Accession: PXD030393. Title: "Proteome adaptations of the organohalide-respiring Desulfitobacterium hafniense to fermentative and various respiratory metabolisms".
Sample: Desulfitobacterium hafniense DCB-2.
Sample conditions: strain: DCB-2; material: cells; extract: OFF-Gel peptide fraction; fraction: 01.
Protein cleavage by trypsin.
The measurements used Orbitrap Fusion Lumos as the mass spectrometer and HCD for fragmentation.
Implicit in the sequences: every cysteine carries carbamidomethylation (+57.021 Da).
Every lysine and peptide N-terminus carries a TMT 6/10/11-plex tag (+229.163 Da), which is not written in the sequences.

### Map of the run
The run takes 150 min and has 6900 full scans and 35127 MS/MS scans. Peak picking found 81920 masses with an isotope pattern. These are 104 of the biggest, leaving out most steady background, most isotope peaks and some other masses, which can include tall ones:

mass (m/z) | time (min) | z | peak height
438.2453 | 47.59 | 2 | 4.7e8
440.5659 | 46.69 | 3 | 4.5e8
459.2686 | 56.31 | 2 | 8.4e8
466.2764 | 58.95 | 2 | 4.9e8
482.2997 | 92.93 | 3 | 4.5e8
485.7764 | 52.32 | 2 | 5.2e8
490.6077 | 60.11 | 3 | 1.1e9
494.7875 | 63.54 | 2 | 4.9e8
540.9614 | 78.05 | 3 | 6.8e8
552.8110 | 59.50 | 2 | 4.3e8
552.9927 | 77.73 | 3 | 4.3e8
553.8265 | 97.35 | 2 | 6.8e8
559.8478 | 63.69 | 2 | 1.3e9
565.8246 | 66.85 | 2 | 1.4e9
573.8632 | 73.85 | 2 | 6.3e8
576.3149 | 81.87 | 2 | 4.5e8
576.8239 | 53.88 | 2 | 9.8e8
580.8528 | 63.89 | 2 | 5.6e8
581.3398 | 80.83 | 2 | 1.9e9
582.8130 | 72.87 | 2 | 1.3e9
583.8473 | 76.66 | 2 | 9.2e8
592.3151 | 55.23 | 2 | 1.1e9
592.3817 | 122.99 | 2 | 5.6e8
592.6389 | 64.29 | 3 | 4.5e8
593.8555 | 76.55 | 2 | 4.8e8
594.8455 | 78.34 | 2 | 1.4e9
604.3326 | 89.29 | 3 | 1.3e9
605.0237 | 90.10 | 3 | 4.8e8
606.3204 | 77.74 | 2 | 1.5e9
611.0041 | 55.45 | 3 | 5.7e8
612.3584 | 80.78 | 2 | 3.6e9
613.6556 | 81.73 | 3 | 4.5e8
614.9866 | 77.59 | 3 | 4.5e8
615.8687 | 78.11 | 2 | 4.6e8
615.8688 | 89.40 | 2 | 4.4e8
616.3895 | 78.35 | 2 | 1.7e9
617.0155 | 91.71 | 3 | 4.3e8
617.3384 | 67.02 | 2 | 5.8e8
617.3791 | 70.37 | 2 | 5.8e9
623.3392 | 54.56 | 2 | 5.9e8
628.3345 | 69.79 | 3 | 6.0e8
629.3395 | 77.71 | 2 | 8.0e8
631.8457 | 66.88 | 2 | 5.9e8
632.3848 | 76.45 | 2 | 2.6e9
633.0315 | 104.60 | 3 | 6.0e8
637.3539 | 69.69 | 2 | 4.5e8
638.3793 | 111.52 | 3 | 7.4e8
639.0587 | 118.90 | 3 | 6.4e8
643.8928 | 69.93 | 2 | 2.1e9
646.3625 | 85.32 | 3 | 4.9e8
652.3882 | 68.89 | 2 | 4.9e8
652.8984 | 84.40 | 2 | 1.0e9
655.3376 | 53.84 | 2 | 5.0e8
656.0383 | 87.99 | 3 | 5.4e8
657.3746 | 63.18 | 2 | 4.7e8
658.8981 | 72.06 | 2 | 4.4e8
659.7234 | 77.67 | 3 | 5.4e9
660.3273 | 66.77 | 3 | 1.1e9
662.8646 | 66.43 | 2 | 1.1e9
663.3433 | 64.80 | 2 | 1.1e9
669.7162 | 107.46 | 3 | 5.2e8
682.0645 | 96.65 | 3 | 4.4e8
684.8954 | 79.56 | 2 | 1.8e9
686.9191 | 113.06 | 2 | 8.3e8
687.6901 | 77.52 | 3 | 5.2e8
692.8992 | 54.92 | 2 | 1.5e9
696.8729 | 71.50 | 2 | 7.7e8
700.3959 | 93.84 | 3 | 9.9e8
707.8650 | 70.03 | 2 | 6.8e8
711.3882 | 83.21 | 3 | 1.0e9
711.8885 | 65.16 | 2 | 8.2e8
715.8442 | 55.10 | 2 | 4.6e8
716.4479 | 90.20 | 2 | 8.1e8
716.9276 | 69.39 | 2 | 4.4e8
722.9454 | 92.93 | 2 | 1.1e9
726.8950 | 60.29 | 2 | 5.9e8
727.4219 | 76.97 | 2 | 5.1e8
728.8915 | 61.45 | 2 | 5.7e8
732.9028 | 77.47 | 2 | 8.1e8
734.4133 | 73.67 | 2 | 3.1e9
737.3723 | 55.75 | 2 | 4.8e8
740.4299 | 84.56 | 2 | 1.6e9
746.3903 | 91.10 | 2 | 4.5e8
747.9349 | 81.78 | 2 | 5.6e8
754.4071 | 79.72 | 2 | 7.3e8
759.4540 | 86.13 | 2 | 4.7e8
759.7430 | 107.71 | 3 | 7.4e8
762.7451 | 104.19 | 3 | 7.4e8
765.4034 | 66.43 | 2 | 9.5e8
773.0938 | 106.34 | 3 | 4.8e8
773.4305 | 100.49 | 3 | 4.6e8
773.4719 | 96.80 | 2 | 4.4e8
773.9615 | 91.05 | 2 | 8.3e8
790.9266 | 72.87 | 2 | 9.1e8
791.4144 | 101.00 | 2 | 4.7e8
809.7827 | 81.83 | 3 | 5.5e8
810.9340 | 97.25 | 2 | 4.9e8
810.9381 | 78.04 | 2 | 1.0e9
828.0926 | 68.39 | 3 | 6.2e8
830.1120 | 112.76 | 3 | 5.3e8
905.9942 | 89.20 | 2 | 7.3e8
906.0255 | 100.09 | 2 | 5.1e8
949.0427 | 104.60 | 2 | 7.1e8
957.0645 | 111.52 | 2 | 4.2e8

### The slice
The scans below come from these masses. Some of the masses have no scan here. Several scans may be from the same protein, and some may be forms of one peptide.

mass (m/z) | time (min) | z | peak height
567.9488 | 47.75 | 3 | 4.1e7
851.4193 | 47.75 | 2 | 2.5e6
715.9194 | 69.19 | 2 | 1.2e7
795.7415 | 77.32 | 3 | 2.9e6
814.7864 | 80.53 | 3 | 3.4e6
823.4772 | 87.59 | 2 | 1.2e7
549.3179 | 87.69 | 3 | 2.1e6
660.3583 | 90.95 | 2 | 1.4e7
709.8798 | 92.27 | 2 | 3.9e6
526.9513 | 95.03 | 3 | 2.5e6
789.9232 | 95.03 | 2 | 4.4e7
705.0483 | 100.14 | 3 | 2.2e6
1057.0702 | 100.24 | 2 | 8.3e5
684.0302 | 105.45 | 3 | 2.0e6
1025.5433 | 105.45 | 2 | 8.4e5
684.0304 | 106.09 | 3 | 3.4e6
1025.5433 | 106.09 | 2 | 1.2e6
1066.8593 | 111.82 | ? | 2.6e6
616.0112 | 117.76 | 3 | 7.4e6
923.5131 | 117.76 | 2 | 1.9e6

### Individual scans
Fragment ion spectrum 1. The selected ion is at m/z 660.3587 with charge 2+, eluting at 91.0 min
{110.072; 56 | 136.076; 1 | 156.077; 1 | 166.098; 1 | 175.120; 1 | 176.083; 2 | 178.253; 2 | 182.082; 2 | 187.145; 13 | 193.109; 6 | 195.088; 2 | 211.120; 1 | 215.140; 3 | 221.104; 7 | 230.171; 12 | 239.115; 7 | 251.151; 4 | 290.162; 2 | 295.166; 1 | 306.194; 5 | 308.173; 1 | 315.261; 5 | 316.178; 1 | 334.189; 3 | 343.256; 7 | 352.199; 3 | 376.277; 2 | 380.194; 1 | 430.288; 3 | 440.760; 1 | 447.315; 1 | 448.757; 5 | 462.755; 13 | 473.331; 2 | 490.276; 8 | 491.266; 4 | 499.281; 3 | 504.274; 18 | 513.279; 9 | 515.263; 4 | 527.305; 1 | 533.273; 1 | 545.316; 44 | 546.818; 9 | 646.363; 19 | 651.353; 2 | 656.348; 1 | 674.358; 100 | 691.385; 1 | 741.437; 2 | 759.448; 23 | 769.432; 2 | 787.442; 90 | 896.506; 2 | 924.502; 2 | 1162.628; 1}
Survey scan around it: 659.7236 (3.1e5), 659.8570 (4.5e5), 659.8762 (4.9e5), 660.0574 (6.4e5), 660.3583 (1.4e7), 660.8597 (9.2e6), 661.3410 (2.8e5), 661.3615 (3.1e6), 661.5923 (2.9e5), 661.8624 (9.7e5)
Plausible peptides:
1. ISDELHTLY [0.99]
Peak annotations: [(110.072, "H immonium"), (136.076, "Y immonium"), (182.082, "y1"), (187.145, "internal TL-CO"), (211.120, "internal HT-CO"), (215.140, "internal TL"), (221.104, "internal HT-H2O"), (230.171, "cleaved tag"), (239.115, "internal HT"), (251.151, "internal LH"), (295.166, "y2"), (315.261, "a1"), (334.189, "internal LHT-H2O"), (343.256, "b1"), (352.199, "internal LHT"), (380.194, "internal ELH"), (430.288, "b2"), (462.755, "b6++"), (504.274, "b7-H2O++"), (513.279, "b7++"), (515.263, "y4-H2O"), (527.305, "b3-H2O"), (533.273, "y4"), (545.316, "b3"), (646.363, "y5"), (651.353, "parent-H2O++"), (656.348, "b4-H2O"), (674.358, "b4"), (759.448, "a5"), (769.432, "b5-H2O"), (787.442, "b5"), (896.506, "a6"), (924.502, "b6")]

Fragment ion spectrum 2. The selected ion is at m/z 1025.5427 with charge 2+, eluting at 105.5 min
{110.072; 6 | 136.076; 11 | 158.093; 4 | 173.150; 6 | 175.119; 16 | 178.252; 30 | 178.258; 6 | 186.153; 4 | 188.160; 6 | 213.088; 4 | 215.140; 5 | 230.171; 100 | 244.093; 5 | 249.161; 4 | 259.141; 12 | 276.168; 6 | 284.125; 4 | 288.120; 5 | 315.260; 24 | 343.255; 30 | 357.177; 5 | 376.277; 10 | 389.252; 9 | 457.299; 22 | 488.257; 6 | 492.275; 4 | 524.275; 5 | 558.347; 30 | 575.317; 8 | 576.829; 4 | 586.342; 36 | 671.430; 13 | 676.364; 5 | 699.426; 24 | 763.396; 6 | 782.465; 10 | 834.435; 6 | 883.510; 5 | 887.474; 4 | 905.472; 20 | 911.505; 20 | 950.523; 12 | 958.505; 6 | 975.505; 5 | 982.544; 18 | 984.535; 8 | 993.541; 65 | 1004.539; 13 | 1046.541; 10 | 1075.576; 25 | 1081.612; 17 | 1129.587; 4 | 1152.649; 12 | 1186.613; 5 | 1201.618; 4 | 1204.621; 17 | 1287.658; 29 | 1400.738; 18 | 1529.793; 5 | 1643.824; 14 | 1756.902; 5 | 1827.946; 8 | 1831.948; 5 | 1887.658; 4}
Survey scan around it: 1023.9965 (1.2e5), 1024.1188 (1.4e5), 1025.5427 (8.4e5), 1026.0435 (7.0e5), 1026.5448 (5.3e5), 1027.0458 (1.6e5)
Plausible peptides:
1. INELM[Oxidation]EAVAASTGEITR [0.99]
Peak annotations: [(158.093, "y1-NH3"), (175.119, "y1"), (215.140, "internal IT"), (230.171, "cleaved tag"), (244.093, "internal NE"), (259.141, "y2-NH3"), (276.168, "y2"), (288.120, "internal TGE"), (315.260, "a1"), (343.255, "b1"), (357.177, "internal NEL"), (389.252, "y3"), (457.299, "b2"), (558.347, "a3"), (575.317, "y5"), (586.342, "b3"), (671.430, "a4"), (676.364, "y6"), (699.426, "b4"), (763.396, "y7"), (782.465, "b5-CH4SO"), (834.435, "y8"), (905.472, "y9"), (911.505, "b6-CH4SO"), (975.505, "b6"), (982.544, "b7-CH4SO"), (993.541, "parent-CH4SO++"), (1004.539, "y10"), (1046.541, "b7"), (1075.576, "y11"), (1081.612, "b8-CH4SO"), (1152.649, "b9-CH4SO"), (1186.613, "y12-H2O"), (1204.621, "y12"), (1287.658, "y13-CH4SO"), (1400.738, "y14-CH4SO"), (1529.793, "y15-CH4SO"), (1643.824, "b14-H2O"), (1756.902, "b15-H2O")]

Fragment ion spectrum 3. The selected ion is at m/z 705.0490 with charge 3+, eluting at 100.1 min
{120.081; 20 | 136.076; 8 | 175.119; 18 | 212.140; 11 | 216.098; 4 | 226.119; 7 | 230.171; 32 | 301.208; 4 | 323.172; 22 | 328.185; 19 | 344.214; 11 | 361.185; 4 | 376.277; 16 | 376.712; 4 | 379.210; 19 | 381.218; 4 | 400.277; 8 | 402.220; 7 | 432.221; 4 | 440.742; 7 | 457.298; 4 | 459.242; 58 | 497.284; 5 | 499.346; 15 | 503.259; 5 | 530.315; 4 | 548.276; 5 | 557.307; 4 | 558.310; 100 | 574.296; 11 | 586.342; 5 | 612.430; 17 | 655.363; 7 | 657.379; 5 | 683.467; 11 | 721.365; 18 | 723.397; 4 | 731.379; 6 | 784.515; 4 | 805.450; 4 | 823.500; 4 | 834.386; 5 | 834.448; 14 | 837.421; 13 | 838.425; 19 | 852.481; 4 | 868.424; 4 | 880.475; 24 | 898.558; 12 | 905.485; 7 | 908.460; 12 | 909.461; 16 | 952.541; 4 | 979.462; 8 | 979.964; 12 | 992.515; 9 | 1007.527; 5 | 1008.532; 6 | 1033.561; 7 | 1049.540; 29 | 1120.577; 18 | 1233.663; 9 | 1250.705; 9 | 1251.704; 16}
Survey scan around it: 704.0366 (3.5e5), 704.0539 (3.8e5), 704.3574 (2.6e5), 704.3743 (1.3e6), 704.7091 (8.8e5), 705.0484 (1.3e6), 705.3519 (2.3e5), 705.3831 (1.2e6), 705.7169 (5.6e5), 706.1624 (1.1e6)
Plausible peptides:
1. GGDVPPQLAGSALFAAAGER [0.99]
Peak annotations: [(120.081, "F immonium"), (175.119, "y1"), (216.098, "internal AGS"), (226.119, "internal PQ"), (230.171, "cleaved tag"), (323.172, "internal PPQ"), (344.214, "b2"), (361.185, "y3"), (432.221, "y4"), (459.242, "b3"), (503.259, "y5"), (530.315, "a4"), (558.310, "b4"), (574.296, "y6"), (655.363, "b5"), (721.365, "y7"), (834.448, "y8"), (852.481, "a7"), (880.475, "b7"), (905.485, "y9"), (992.515, "y10"), (1049.540, "y11"), (1120.577, "y12"), (1233.663, "y13")]

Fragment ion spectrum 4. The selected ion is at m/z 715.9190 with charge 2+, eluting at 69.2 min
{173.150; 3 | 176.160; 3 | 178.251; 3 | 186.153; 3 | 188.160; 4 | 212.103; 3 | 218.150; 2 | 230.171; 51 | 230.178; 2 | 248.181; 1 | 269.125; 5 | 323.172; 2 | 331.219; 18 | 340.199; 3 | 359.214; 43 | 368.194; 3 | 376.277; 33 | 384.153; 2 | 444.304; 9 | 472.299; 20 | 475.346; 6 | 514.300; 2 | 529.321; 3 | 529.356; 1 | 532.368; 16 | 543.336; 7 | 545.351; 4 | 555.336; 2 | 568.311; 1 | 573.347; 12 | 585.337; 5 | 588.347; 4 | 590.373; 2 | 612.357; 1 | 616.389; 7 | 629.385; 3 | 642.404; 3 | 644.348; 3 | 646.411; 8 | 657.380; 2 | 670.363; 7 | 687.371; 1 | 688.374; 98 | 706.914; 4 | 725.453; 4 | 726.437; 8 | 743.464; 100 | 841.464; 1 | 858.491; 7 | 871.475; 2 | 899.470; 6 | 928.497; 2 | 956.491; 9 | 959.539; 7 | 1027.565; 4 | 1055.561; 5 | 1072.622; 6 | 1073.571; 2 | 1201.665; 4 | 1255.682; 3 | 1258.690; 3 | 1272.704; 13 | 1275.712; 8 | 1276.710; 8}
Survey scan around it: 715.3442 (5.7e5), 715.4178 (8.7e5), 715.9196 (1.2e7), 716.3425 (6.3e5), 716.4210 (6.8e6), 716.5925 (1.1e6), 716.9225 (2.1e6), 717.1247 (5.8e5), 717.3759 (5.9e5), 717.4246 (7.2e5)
Plausible peptides:
1. ELTDPNGVK [0.99]
Peak annotations: [(212.103, "internal PN"), (230.171, "cleaved tag"), (269.125, "internal PNG"), (331.219, "a1"), (359.214, "b1"), (368.194, "internal PNGV"), (376.277, "y1"), (384.153, "internal DPNG"), (444.304, "a2"), (472.299, "b2"), (475.346, "y2"), (532.368, "y3"), (545.351, "a3"), (555.336, "b3-H2O"), (573.347, "b3"), (629.385, "y4-NH3"), (646.411, "y4"), (670.363, "b4-H2O"), (688.374, "b4"), (706.914, "parent-H2O++"), (726.437, "y5-NH3"), (743.464, "y5"), (841.464, "y6-NH3"), (858.491, "y6"), (871.475, "a6"), (899.470, "b6"), (928.497, "a7"), (956.491, "b7"), (959.539, "y7"), (1027.565, "a8"), (1055.561, "b8"), (1072.622, "y8")]

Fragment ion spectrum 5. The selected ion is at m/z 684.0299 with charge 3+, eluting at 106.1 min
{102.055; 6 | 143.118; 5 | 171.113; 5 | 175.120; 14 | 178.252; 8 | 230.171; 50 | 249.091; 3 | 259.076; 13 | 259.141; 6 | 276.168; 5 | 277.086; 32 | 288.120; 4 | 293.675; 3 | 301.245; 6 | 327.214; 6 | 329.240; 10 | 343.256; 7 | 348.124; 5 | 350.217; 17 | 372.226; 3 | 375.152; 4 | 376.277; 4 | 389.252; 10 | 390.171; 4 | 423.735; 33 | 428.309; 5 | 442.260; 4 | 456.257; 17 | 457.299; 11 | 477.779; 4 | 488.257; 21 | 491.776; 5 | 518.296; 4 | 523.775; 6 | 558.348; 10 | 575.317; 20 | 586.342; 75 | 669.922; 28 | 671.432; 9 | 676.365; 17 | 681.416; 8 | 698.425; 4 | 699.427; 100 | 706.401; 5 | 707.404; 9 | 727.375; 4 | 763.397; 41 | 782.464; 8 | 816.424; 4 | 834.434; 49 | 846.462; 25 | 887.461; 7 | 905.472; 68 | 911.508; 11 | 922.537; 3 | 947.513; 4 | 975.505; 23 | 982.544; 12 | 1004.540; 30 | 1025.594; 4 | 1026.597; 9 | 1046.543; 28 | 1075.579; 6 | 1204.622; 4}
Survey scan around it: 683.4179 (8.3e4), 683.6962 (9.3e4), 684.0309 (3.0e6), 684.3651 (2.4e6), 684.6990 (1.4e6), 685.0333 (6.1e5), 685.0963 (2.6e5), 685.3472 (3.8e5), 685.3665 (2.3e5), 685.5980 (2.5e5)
The same neutral mass as scan 2, at another charge. Recurring here: that scan's y5, y6, y7, y8, y9, y10, y11 and y12.
Plausible peptides:
1. INELM[Oxidation]EAVAASTGEITR [0.99]
Peak annotations: [(102.055, "E immonium"), (143.118, "internal AV-CO"), (171.113, "internal AV"), (175.120, "y1"), (230.171, "cleaved tag"), (249.091, "internal M[Oxidation]E-CO"), (259.076, "internal M[Oxidation]E-H2O"), (259.141, "y2-NH3"), (276.168, "y2"), (277.086, "internal M[Oxidation]E"), (288.120, "internal TGE"), (343.256, "b1"), (348.124, "internal M[Oxidation]EA"), (372.226, "y3-NH3"), (375.152, "internal STGE"), (389.252, "y3"), (390.171, "internal ELM[Oxidation]"), (457.299, "b2"), (518.296, "y4"), (558.348, "a3"), (575.317, "y5"), (586.342, "b3"), (671.432, "a4"), (676.365, "y6"), (681.416, "b4-H2O"), (699.427, "b4"), (763.397, "y7"), (782.464, "b5-CH4SO"), (816.424, "y8-H2O"), (834.434, "y8"), (846.462, "b5"), (887.461, "y9-H2O"), (905.472, "y9"), (911.508, "b6-CH4SO"), (947.513, "a6"), (975.505, "b6"), (982.544, "b7-CH4SO"), (1004.540, "y10"), (1046.543, "b7"), (1075.579, "y11"), (1204.622, "y12")]

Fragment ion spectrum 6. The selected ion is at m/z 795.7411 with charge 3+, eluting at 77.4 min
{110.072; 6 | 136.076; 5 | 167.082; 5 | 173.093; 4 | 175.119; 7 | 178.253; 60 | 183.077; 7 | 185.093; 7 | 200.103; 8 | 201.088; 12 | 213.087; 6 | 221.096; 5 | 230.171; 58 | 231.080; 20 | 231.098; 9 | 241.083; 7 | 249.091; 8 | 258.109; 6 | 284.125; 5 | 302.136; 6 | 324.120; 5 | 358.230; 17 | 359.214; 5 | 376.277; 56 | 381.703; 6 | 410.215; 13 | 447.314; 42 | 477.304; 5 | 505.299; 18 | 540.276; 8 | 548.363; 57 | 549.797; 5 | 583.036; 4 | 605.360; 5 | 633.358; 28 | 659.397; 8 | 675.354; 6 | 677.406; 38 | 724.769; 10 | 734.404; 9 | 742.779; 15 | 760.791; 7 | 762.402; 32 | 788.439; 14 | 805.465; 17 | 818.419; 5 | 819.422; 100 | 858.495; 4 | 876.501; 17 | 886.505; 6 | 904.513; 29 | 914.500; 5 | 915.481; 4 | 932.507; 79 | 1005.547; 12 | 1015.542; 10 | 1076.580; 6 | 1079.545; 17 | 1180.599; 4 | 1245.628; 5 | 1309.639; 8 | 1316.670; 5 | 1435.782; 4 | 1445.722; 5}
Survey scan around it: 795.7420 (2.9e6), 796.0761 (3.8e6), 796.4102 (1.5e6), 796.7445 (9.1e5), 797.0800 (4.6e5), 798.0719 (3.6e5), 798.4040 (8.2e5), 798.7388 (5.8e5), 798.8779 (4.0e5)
Plausible peptides:
1. QFQEGLM[Oxidation]TEAEAQETAK [0.99]
Peak annotations: [(173.093, "internal TA"), (183.077, "internal EA-H2O"), (200.103, "internal AQ"), (201.088, "internal EA"), (213.087, "internal TE-H2O"), (221.096, "internal M[Oxidation]T-CO"), (230.171, "cleaved tag"), (231.080, "internal M[Oxidation]T-H2O"), (231.098, "internal TE"), (249.091, "internal M[Oxidation]T"), (258.109, "internal QE"), (284.125, "internal TEA-H2O"), (302.136, "internal TEA"), (358.230, "b1"), (376.277, "y1"), (447.314, "y2"), (477.304, "a2"), (505.299, "b2"), (548.363, "y3"), (605.360, "a3"), (633.358, "b3"), (659.397, "y4-H2O"), (677.406, "y4"), (734.404, "a4"), (762.402, "b4"), (788.439, "y5-NH3"), (805.465, "y5"), (819.422, "b5"), (858.495, "y6-H2O"), (876.501, "y6"), (904.513, "a6"), (914.500, "b6-H2O"), (915.481, "b6-NH3"), (932.507, "b6"), (1005.547, "y7"), (1015.542, "b7-CH4SO"), (1076.580, "y8"), (1079.545, "b7"), (1180.599, "b8"), (1245.628, "b9-CH4SO"), (1309.639, "b9"), (1316.670, "b10-CH4SO"), (1445.722, "b11-CH4SO")]

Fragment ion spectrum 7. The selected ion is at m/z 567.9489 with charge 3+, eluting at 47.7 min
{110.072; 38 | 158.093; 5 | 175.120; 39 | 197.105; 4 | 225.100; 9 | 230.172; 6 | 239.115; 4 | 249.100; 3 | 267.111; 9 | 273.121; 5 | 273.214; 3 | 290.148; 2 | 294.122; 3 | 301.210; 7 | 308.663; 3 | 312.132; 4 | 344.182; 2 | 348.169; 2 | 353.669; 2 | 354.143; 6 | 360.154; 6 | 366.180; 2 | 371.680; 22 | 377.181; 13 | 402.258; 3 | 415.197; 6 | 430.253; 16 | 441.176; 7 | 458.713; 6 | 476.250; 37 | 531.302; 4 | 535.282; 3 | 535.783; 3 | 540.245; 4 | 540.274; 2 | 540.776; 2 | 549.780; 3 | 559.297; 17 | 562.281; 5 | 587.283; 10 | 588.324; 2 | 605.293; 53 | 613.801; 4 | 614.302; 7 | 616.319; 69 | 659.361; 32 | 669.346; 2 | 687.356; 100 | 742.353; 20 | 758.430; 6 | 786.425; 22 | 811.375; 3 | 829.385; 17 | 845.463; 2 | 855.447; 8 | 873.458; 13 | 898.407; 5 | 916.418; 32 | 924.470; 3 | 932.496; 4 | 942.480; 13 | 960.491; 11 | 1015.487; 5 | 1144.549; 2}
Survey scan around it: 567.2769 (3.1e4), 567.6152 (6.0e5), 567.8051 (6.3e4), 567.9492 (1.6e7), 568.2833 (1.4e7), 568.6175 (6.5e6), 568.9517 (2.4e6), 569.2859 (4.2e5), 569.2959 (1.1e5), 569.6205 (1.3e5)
Plausible peptides:
1. AEEGAVSSHEVSDR [0.99]
Peak annotations: [(110.072, "H immonium"), (158.093, "y1-NH3"), (175.120, "y1"), (197.105, "internal SH-CO"), (225.100, "internal SH"), (230.172, "cleaved tag"), (239.115, "internal HE-CO"), (249.100, "internal HE-H2O"), (267.111, "internal HE"), (273.121, "y2-NH3"), (273.214, "a1"), (290.148, "y2"), (294.122, "internal SSH-H2O"), (301.210, "b1"), (312.132, "internal SSH"), (348.169, "internal HEV-H2O"), (354.143, "internal SHE"), (360.154, "y3-NH3"), (366.180, "internal HEV"), (371.680, "y6++"), (377.181, "y3"), (402.258, "a2"), (415.197, "y7++"), (430.253, "b2"), (441.176, "internal SSHE"), (458.713, "y8++"), (476.250, "y4"), (531.302, "a3"), (540.274, "b9-H2O++"), (540.776, "b9-H2O++ isotope"), (559.297, "b3"), (587.283, "y5-H2O"), (588.324, "a4"), (605.293, "y5"), (613.801, "b10++"), (616.319, "b4"), (659.361, "a5"), (669.346, "b5-H2O"), (687.356, "b5"), (742.353, "y6"), (758.430, "a6"), (786.425, "b6"), (811.375, "y7-H2O"), (829.385, "y7"), (845.463, "a7"), (855.447, "b7-H2O"), (873.458, "b7"), (898.407, "y8-H2O"), (916.418, "y8"), (932.496, "a8"), (942.480, "b8-H2O"), (960.491, "b8"), (1015.487, "y9")]

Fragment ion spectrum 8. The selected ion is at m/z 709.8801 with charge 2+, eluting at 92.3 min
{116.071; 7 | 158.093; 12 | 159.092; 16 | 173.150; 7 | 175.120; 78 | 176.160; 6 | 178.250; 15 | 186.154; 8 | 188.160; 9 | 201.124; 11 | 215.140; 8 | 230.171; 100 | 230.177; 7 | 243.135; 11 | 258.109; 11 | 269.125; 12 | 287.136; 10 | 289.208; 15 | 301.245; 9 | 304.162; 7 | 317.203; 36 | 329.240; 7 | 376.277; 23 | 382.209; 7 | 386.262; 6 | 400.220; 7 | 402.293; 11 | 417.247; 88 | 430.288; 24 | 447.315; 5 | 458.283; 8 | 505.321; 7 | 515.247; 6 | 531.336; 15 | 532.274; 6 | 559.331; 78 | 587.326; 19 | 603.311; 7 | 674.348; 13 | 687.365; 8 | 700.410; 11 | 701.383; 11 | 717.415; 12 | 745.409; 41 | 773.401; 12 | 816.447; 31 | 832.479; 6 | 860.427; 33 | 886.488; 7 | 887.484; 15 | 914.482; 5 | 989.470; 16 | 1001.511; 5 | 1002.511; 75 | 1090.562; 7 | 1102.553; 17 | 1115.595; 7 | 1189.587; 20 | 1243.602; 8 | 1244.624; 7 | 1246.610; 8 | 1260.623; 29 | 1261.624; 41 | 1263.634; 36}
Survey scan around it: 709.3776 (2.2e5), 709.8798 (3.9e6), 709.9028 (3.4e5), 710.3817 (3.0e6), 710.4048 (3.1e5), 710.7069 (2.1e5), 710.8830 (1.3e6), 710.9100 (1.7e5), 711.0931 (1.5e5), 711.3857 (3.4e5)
Plausible peptides:
1. SLEWAADLER [0.99]
Peak annotations: [(158.093, "y1-NH3"), (159.092, "W immonium"), (175.120, "y1"), (215.140, "internal LE-CO"), (230.171, "cleaved tag"), (243.135, "internal LE"), (258.109, "internal AAD"), (287.136, "y2-NH3"), (289.208, "a1"), (304.162, "y2"), (317.203, "b1"), (400.220, "y3-NH3"), (402.293, "a2"), (417.247, "y3"), (430.288, "b2"), (515.247, "y4-NH3"), (531.336, "a3"), (532.274, "y4"), (559.331, "b3"), (603.311, "y5"), (674.348, "y6"), (717.415, "a4"), (745.409, "b4"), (816.447, "b5"), (860.427, "y7"), (887.484, "b6"), (989.470, "y8"), (1002.511, "b7"), (1102.553, "y9"), (1115.595, "b8")]

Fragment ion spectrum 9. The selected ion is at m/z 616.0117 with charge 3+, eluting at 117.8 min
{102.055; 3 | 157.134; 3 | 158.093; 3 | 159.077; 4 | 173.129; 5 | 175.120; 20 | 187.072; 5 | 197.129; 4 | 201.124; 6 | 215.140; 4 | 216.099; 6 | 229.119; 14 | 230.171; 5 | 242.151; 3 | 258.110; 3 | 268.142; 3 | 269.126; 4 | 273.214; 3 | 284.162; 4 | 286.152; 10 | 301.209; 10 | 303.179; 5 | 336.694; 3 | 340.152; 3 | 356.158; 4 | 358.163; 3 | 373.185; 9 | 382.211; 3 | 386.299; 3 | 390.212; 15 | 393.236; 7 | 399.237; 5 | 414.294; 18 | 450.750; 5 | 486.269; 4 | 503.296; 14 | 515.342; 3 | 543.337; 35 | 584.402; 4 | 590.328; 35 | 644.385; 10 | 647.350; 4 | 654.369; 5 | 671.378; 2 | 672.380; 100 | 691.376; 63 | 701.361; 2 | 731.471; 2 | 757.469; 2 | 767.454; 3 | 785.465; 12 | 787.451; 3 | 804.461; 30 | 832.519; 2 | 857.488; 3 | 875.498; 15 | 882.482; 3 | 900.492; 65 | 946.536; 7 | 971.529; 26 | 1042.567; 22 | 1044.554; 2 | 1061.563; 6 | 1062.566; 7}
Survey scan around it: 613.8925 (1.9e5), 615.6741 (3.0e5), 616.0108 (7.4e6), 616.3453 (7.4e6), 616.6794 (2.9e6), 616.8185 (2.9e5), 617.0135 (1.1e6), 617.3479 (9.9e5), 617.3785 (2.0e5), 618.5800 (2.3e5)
Plausible peptides:
1. AIEEIDAALTSISQR [0.99]
Peak annotations: [(102.055, "E immonium"), (158.093, "y1-NH3"), (159.077, "internal DA-CO"), (173.129, "internal SI-CO"), (175.120, "y1"), (187.072, "internal DA"), (197.129, "internal LT-H2O"), (201.124, "internal SI"), (215.140, "internal LT"), (216.099, "internal SQ"), (229.119, "internal ID"), (230.171, "cleaved tag"), (258.110, "internal DAA"), (273.214, "a1"), (286.152, "y2-NH3"), (301.209, "b1"), (303.179, "y2"), (340.152, "internal EID-H2O"), (358.163, "internal EID"), (373.185, "y3-NH3"), (386.299, "a2"), (390.212, "y3"), (414.294, "b2"), (486.269, "y4-NH3"), (503.296, "y4"), (515.342, "a3"), (543.337, "b3"), (590.328, "y5"), (644.385, "a4"), (654.369, "b4-H2O"), (672.380, "b4"), (691.376, "y6"), (757.469, "a5"), (767.454, "b5-H2O"), (785.465, "b5"), (804.461, "y7"), (857.488, "y8-H2O"), (875.498, "y8"), (882.482, "b6-H2O"), (900.492, "b6"), (946.536, "y9"), (971.529, "b7"), (1042.567, "b8"), (1061.563, "y10"), (1062.566, "y10 isotope")]

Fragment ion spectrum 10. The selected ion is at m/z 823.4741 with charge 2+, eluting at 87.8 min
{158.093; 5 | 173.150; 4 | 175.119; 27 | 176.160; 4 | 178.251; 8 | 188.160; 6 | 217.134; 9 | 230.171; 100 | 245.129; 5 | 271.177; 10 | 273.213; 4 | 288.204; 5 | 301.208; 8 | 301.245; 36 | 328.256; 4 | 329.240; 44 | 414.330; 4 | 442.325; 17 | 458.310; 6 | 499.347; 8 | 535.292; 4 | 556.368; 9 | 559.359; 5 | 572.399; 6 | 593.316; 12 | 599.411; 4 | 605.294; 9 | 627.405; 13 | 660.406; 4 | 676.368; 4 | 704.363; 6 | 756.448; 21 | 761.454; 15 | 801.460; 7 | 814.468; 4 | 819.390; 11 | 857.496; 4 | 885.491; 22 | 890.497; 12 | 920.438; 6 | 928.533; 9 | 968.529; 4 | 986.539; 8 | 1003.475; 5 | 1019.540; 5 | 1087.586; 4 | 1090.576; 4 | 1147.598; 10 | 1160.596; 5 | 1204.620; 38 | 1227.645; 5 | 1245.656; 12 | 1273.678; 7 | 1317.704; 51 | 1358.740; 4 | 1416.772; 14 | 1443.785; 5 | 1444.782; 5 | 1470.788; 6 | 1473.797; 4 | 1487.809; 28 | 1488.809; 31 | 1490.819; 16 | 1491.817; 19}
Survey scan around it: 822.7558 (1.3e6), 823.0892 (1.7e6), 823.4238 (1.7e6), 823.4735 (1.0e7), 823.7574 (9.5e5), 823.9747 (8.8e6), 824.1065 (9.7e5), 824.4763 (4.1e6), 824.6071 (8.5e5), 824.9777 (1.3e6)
Plausible peptides:
1. VLGGAEETTTGILR [0.99]
Peak annotations: [(158.093, "y1-NH3"), (175.119, "y1"), (230.171, "cleaved tag"), (271.177, "y2-NH3"), (288.204, "y2"), (301.245, "a1"), (329.240, "b1"), (414.330, "a2"), (442.325, "b2"), (458.310, "y4"), (499.347, "b3"), (556.368, "b4"), (559.359, "y5"), (599.411, "a5"), (627.405, "b5"), (660.406, "y6"), (756.448, "b6"), (761.454, "y7"), (814.468, "parent-H2O++"), (857.496, "a7"), (885.491, "b7"), (890.497, "y8"), (968.529, "b8-H2O"), (986.539, "b8"), (1019.540, "y9"), (1087.586, "b9"), (1090.576, "y10"), (1147.598, "y11"), (1204.620, "y12"), (1227.645, "b11-H2O"), (1245.656, "b11"), (1317.704, "y13"), (1358.740, "b12")]

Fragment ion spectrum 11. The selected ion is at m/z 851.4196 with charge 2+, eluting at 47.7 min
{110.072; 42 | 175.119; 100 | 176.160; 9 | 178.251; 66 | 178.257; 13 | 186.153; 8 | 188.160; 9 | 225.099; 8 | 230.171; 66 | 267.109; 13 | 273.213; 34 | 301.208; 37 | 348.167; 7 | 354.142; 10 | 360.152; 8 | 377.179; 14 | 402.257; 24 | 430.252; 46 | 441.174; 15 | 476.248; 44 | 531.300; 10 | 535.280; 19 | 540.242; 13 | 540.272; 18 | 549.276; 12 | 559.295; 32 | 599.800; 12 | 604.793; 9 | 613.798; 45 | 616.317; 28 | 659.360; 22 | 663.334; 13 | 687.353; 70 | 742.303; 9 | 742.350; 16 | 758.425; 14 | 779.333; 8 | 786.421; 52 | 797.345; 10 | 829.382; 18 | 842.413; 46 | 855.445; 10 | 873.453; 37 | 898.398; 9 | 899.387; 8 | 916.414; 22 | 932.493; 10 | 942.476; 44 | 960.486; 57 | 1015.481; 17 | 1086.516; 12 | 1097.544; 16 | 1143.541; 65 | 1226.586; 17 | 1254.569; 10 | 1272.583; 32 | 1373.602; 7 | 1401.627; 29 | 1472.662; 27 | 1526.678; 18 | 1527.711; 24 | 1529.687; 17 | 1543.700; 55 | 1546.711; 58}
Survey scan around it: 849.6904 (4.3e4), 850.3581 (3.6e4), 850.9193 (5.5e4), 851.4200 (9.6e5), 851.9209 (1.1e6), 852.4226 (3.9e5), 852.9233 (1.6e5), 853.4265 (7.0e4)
Same neutral mass as scan 7, at another charge and at about the same time. The peaks in common include scan 7's b10++, y1, y3, y4, y6, y7, y8 and y9.
Plausible peptides:
1. AEEGAVSSHEVSDR [0.99]
Peak annotations: [(110.072, "H immonium"), (175.119, "y1"), (225.099, "internal SH"), (230.171, "cleaved tag"), (267.109, "internal HE"), (273.213, "a1"), (301.208, "b1"), (354.142, "internal SHE"), (360.152, "y3-NH3"), (377.179, "y3"), (402.257, "a2"), (430.252, "b2"), (441.174, "internal SSHE"), (476.248, "y4"), (531.300, "a3"), (540.272, "b9-H2O++"), (549.276, "b9++"), (559.295, "b3"), (604.793, "b10-H2O++"), (613.798, "b10++"), (616.317, "b4"), (659.360, "a5"), (663.334, "b11++"), (687.353, "b5"), (742.350, "y6"), (758.425, "a6"), (786.421, "b6"), (829.382, "y7"), (842.413, "parent-H2O++"), (855.445, "b7-H2O"), (873.453, "b7"), (898.398, "y8-H2O"), (899.387, "y8-NH3"), (916.414, "y8"), (932.493, "a8"), (942.476, "b8-H2O"), (960.486, "b8"), (1015.481, "y9"), (1086.516, "y10"), (1097.544, "b9"), (1143.541, "y11"), (1226.586, "b10"), (1254.569, "y12-H2O"), (1272.583, "y12"), (1401.627, "y13"), (1527.711, "b13")]

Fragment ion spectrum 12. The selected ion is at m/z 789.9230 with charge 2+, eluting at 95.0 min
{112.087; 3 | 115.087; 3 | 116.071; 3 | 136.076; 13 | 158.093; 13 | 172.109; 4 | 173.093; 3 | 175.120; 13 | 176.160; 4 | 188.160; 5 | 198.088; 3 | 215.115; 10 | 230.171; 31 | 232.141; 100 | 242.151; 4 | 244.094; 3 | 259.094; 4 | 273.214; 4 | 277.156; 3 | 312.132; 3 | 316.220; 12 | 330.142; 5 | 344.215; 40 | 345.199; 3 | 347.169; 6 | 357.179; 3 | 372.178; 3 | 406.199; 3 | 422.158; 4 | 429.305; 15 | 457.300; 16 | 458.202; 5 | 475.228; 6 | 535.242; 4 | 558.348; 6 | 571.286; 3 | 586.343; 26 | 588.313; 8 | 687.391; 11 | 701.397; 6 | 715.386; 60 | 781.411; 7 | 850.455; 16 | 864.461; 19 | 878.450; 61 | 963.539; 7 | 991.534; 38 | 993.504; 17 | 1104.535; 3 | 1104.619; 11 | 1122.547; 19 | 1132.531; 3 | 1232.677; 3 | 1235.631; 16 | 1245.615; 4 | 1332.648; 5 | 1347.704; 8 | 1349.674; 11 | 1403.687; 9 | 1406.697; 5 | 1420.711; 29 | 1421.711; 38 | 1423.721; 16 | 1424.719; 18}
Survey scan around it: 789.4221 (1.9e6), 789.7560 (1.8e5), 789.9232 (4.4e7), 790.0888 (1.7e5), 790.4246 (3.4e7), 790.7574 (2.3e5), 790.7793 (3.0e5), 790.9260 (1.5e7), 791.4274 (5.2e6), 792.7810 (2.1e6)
Plausible peptides:
1. NIEEYLLQDGR [0.99]
Peak annotations: [(112.087, "R-NH3 immonium"), (136.076, "Y immonium"), (158.093, "y1-NH3"), (175.120, "y1"), (215.115, "y2-NH3"), (230.171, "cleaved tag"), (232.141, "y2"), (242.151, "internal LQ"), (244.094, "internal QD"), (259.094, "internal EE"), (277.156, "internal YL"), (316.220, "a1"), (330.142, "y3-NH3"), (344.215, "b1"), (347.169, "y3"), (357.179, "internal LQD"), (372.178, "internal IEE"), (406.199, "internal EYL"), (422.158, "internal EEY"), (429.305, "a2"), (457.300, "b2"), (458.202, "y4-NH3"), (475.228, "y4"), (535.242, "internal IEEY"), (558.348, "a3"), (571.286, "y5-NH3"), (586.343, "b3"), (588.313, "y5"), (687.391, "a4"), (701.397, "y6"), (715.386, "b4"), (781.411, "parent-NH3++"), (850.455, "a5"), (864.461, "y7"), (878.450, "b5"), (963.539, "a6"), (991.534, "b6"), (993.504, "y8"), (1104.535, "y9-H2O"), (1104.619, "b7"), (1122.547, "y9"), (1232.677, "b8"), (1235.631, "y10"), (1347.704, "b9")]

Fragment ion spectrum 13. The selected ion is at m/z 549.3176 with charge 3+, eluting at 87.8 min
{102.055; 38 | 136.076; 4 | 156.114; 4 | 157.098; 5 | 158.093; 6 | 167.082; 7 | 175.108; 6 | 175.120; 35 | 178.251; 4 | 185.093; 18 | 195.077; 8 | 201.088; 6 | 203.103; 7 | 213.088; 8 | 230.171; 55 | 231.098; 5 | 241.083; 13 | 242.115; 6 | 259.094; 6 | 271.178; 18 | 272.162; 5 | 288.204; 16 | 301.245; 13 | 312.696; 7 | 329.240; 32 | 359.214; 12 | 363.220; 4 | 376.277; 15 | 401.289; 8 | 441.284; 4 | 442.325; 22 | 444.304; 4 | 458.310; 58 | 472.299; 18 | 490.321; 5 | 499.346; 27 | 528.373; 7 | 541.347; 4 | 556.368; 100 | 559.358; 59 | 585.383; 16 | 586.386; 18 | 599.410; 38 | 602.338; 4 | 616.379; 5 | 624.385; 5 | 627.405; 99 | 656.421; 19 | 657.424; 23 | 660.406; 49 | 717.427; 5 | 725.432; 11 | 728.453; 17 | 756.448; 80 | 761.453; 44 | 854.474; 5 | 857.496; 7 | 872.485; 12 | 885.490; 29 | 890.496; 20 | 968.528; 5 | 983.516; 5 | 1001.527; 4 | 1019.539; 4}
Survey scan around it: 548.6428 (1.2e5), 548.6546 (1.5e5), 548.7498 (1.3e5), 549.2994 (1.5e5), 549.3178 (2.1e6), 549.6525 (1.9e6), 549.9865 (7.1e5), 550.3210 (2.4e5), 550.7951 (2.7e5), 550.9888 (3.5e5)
Same neutral mass as scan 10, at another charge and at about the same time. Recurring here: scan 10's y1, y2, y4, y5, y6, y7, y8 and y9.
Plausible peptides:
1. VLGGAEETTTGILR [0.99]
Peak annotations: [(102.055, "E immonium"), (158.093, "y1-NH3"), (175.108, "internal TT-CO"), (175.120, "y1"), (185.093, "internal TT-H2O"), (201.088, "internal AE"), (203.103, "internal TT"), (213.088, "internal ET-H2O"), (230.171, "cleaved tag"), (231.098, "internal ET"), (241.083, "internal EE-H2O"), (259.094, "internal EE"), (271.178, "y2-NH3"), (272.162, "internal TGI"), (288.204, "y2"), (301.245, "a1"), (329.240, "b1"), (401.289, "y3"), (441.284, "y4-NH3"), (442.325, "b2"), (458.310, "y4"), (499.346, "b3"), (528.373, "a4"), (541.347, "y5-H2O"), (556.368, "b4"), (559.358, "y5"), (599.410, "a5"), (627.405, "b5"), (660.406, "y6"), (728.453, "a6"), (756.448, "b6"), (761.453, "y7"), (857.496, "a7"), (872.485, "y8-H2O"), (885.490, "b7"), (890.496, "y8"), (968.528, "b8-H2O"), (1001.527, "y9-H2O"), (1019.539, "y9")]

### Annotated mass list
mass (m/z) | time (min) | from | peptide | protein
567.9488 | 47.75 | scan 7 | AEEGAVSSHEVSDR | Methyl-accepting chemotaxis sensory transducer with Cache sensor (B8FQ35)
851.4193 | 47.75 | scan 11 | AEEGAVSSHEVSDR | Methyl-accepting chemotaxis sensory transducer with Cache sensor (B8FQ35)
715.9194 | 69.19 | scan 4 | ELTDPNGVK | Methyl-accepting chemotaxis sensory transducer with Cache sensor (B8FQ35)
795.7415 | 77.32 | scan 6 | QFQEGLM[Oxidation]TEAEAQETAK | Methyl-accepting chemotaxis sensory transducer with Cache sensor (B8FQ35)
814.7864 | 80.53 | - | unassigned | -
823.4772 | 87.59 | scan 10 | VLGGAEETTTGILR | ahcY
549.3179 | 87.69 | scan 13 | VLGGAEETTTGILR | ahcY
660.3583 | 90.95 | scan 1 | ISDELHTLY | Uncharacterized protein (B8FSK7)
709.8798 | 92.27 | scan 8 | SLEWAADLER | Uncharacterized protein (B8FSK7)
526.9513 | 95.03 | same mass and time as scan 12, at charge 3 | NIEEYLLQDGR | ahcY
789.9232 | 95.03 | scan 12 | NIEEYLLQDGR | ahcY
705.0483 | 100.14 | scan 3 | GGDVPPQLAGSALFAAAGER | Uncharacterized protein (B8FSK7)
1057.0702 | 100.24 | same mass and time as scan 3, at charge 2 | GGDVPPQLAGSALFAAAGER | Uncharacterized protein (B8FSK7)
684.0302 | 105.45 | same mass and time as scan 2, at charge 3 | INELM[Oxidation]EAVAASTGEITR | Methyl-accepting chemotaxis sensory transducer with Cache sensor (B8FQ35)
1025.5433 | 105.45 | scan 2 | INELM[Oxidation]EAVAASTGEITR | Methyl-accepting chemotaxis sensory transducer with Cache sensor (B8FQ35)
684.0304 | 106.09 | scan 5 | INELM[Oxidation]EAVAASTGEITR | Methyl-accepting chemotaxis sensory transducer with Cache sensor (B8FQ35)
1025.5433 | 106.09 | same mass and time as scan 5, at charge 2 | INELM[Oxidation]EAVAASTGEITR | Methyl-accepting chemotaxis sensory transducer with Cache sensor (B8FQ35)
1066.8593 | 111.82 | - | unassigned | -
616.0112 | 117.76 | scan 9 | AIEEIDAALTSISQR | Methyl-accepting chemotaxis sensory transducer with Cache sensor (B8FQ35)
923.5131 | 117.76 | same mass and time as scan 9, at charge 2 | AIEEIDAALTSISQR | Methyl-accepting chemotaxis sensory transducer with Cache sensor (B8FQ35)

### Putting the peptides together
- Scans 1, 3 and 8: 3 peptides of Uncharacterized protein (Dhaf_2184, B8FSK7). These scans cover residues 317-326, 573-581 and 587-606 of its 709 residues.
- Scans 2, 4, 5, 6, 7, 9 and 11: 5 peptides of Methyl-accepting chemotaxis sensory transducer with Cache sensor (Dhaf_3478, B8FQ35). These scans cover residues 71-87, 126-134 and 325-370 of its 594 residues.
- Scans 10, 12 and 13: 2 peptides of Adenosylhomocysteinase (ahcY, B8G010). These scans cover residues 155-168 and 329-339 of its 428 residues.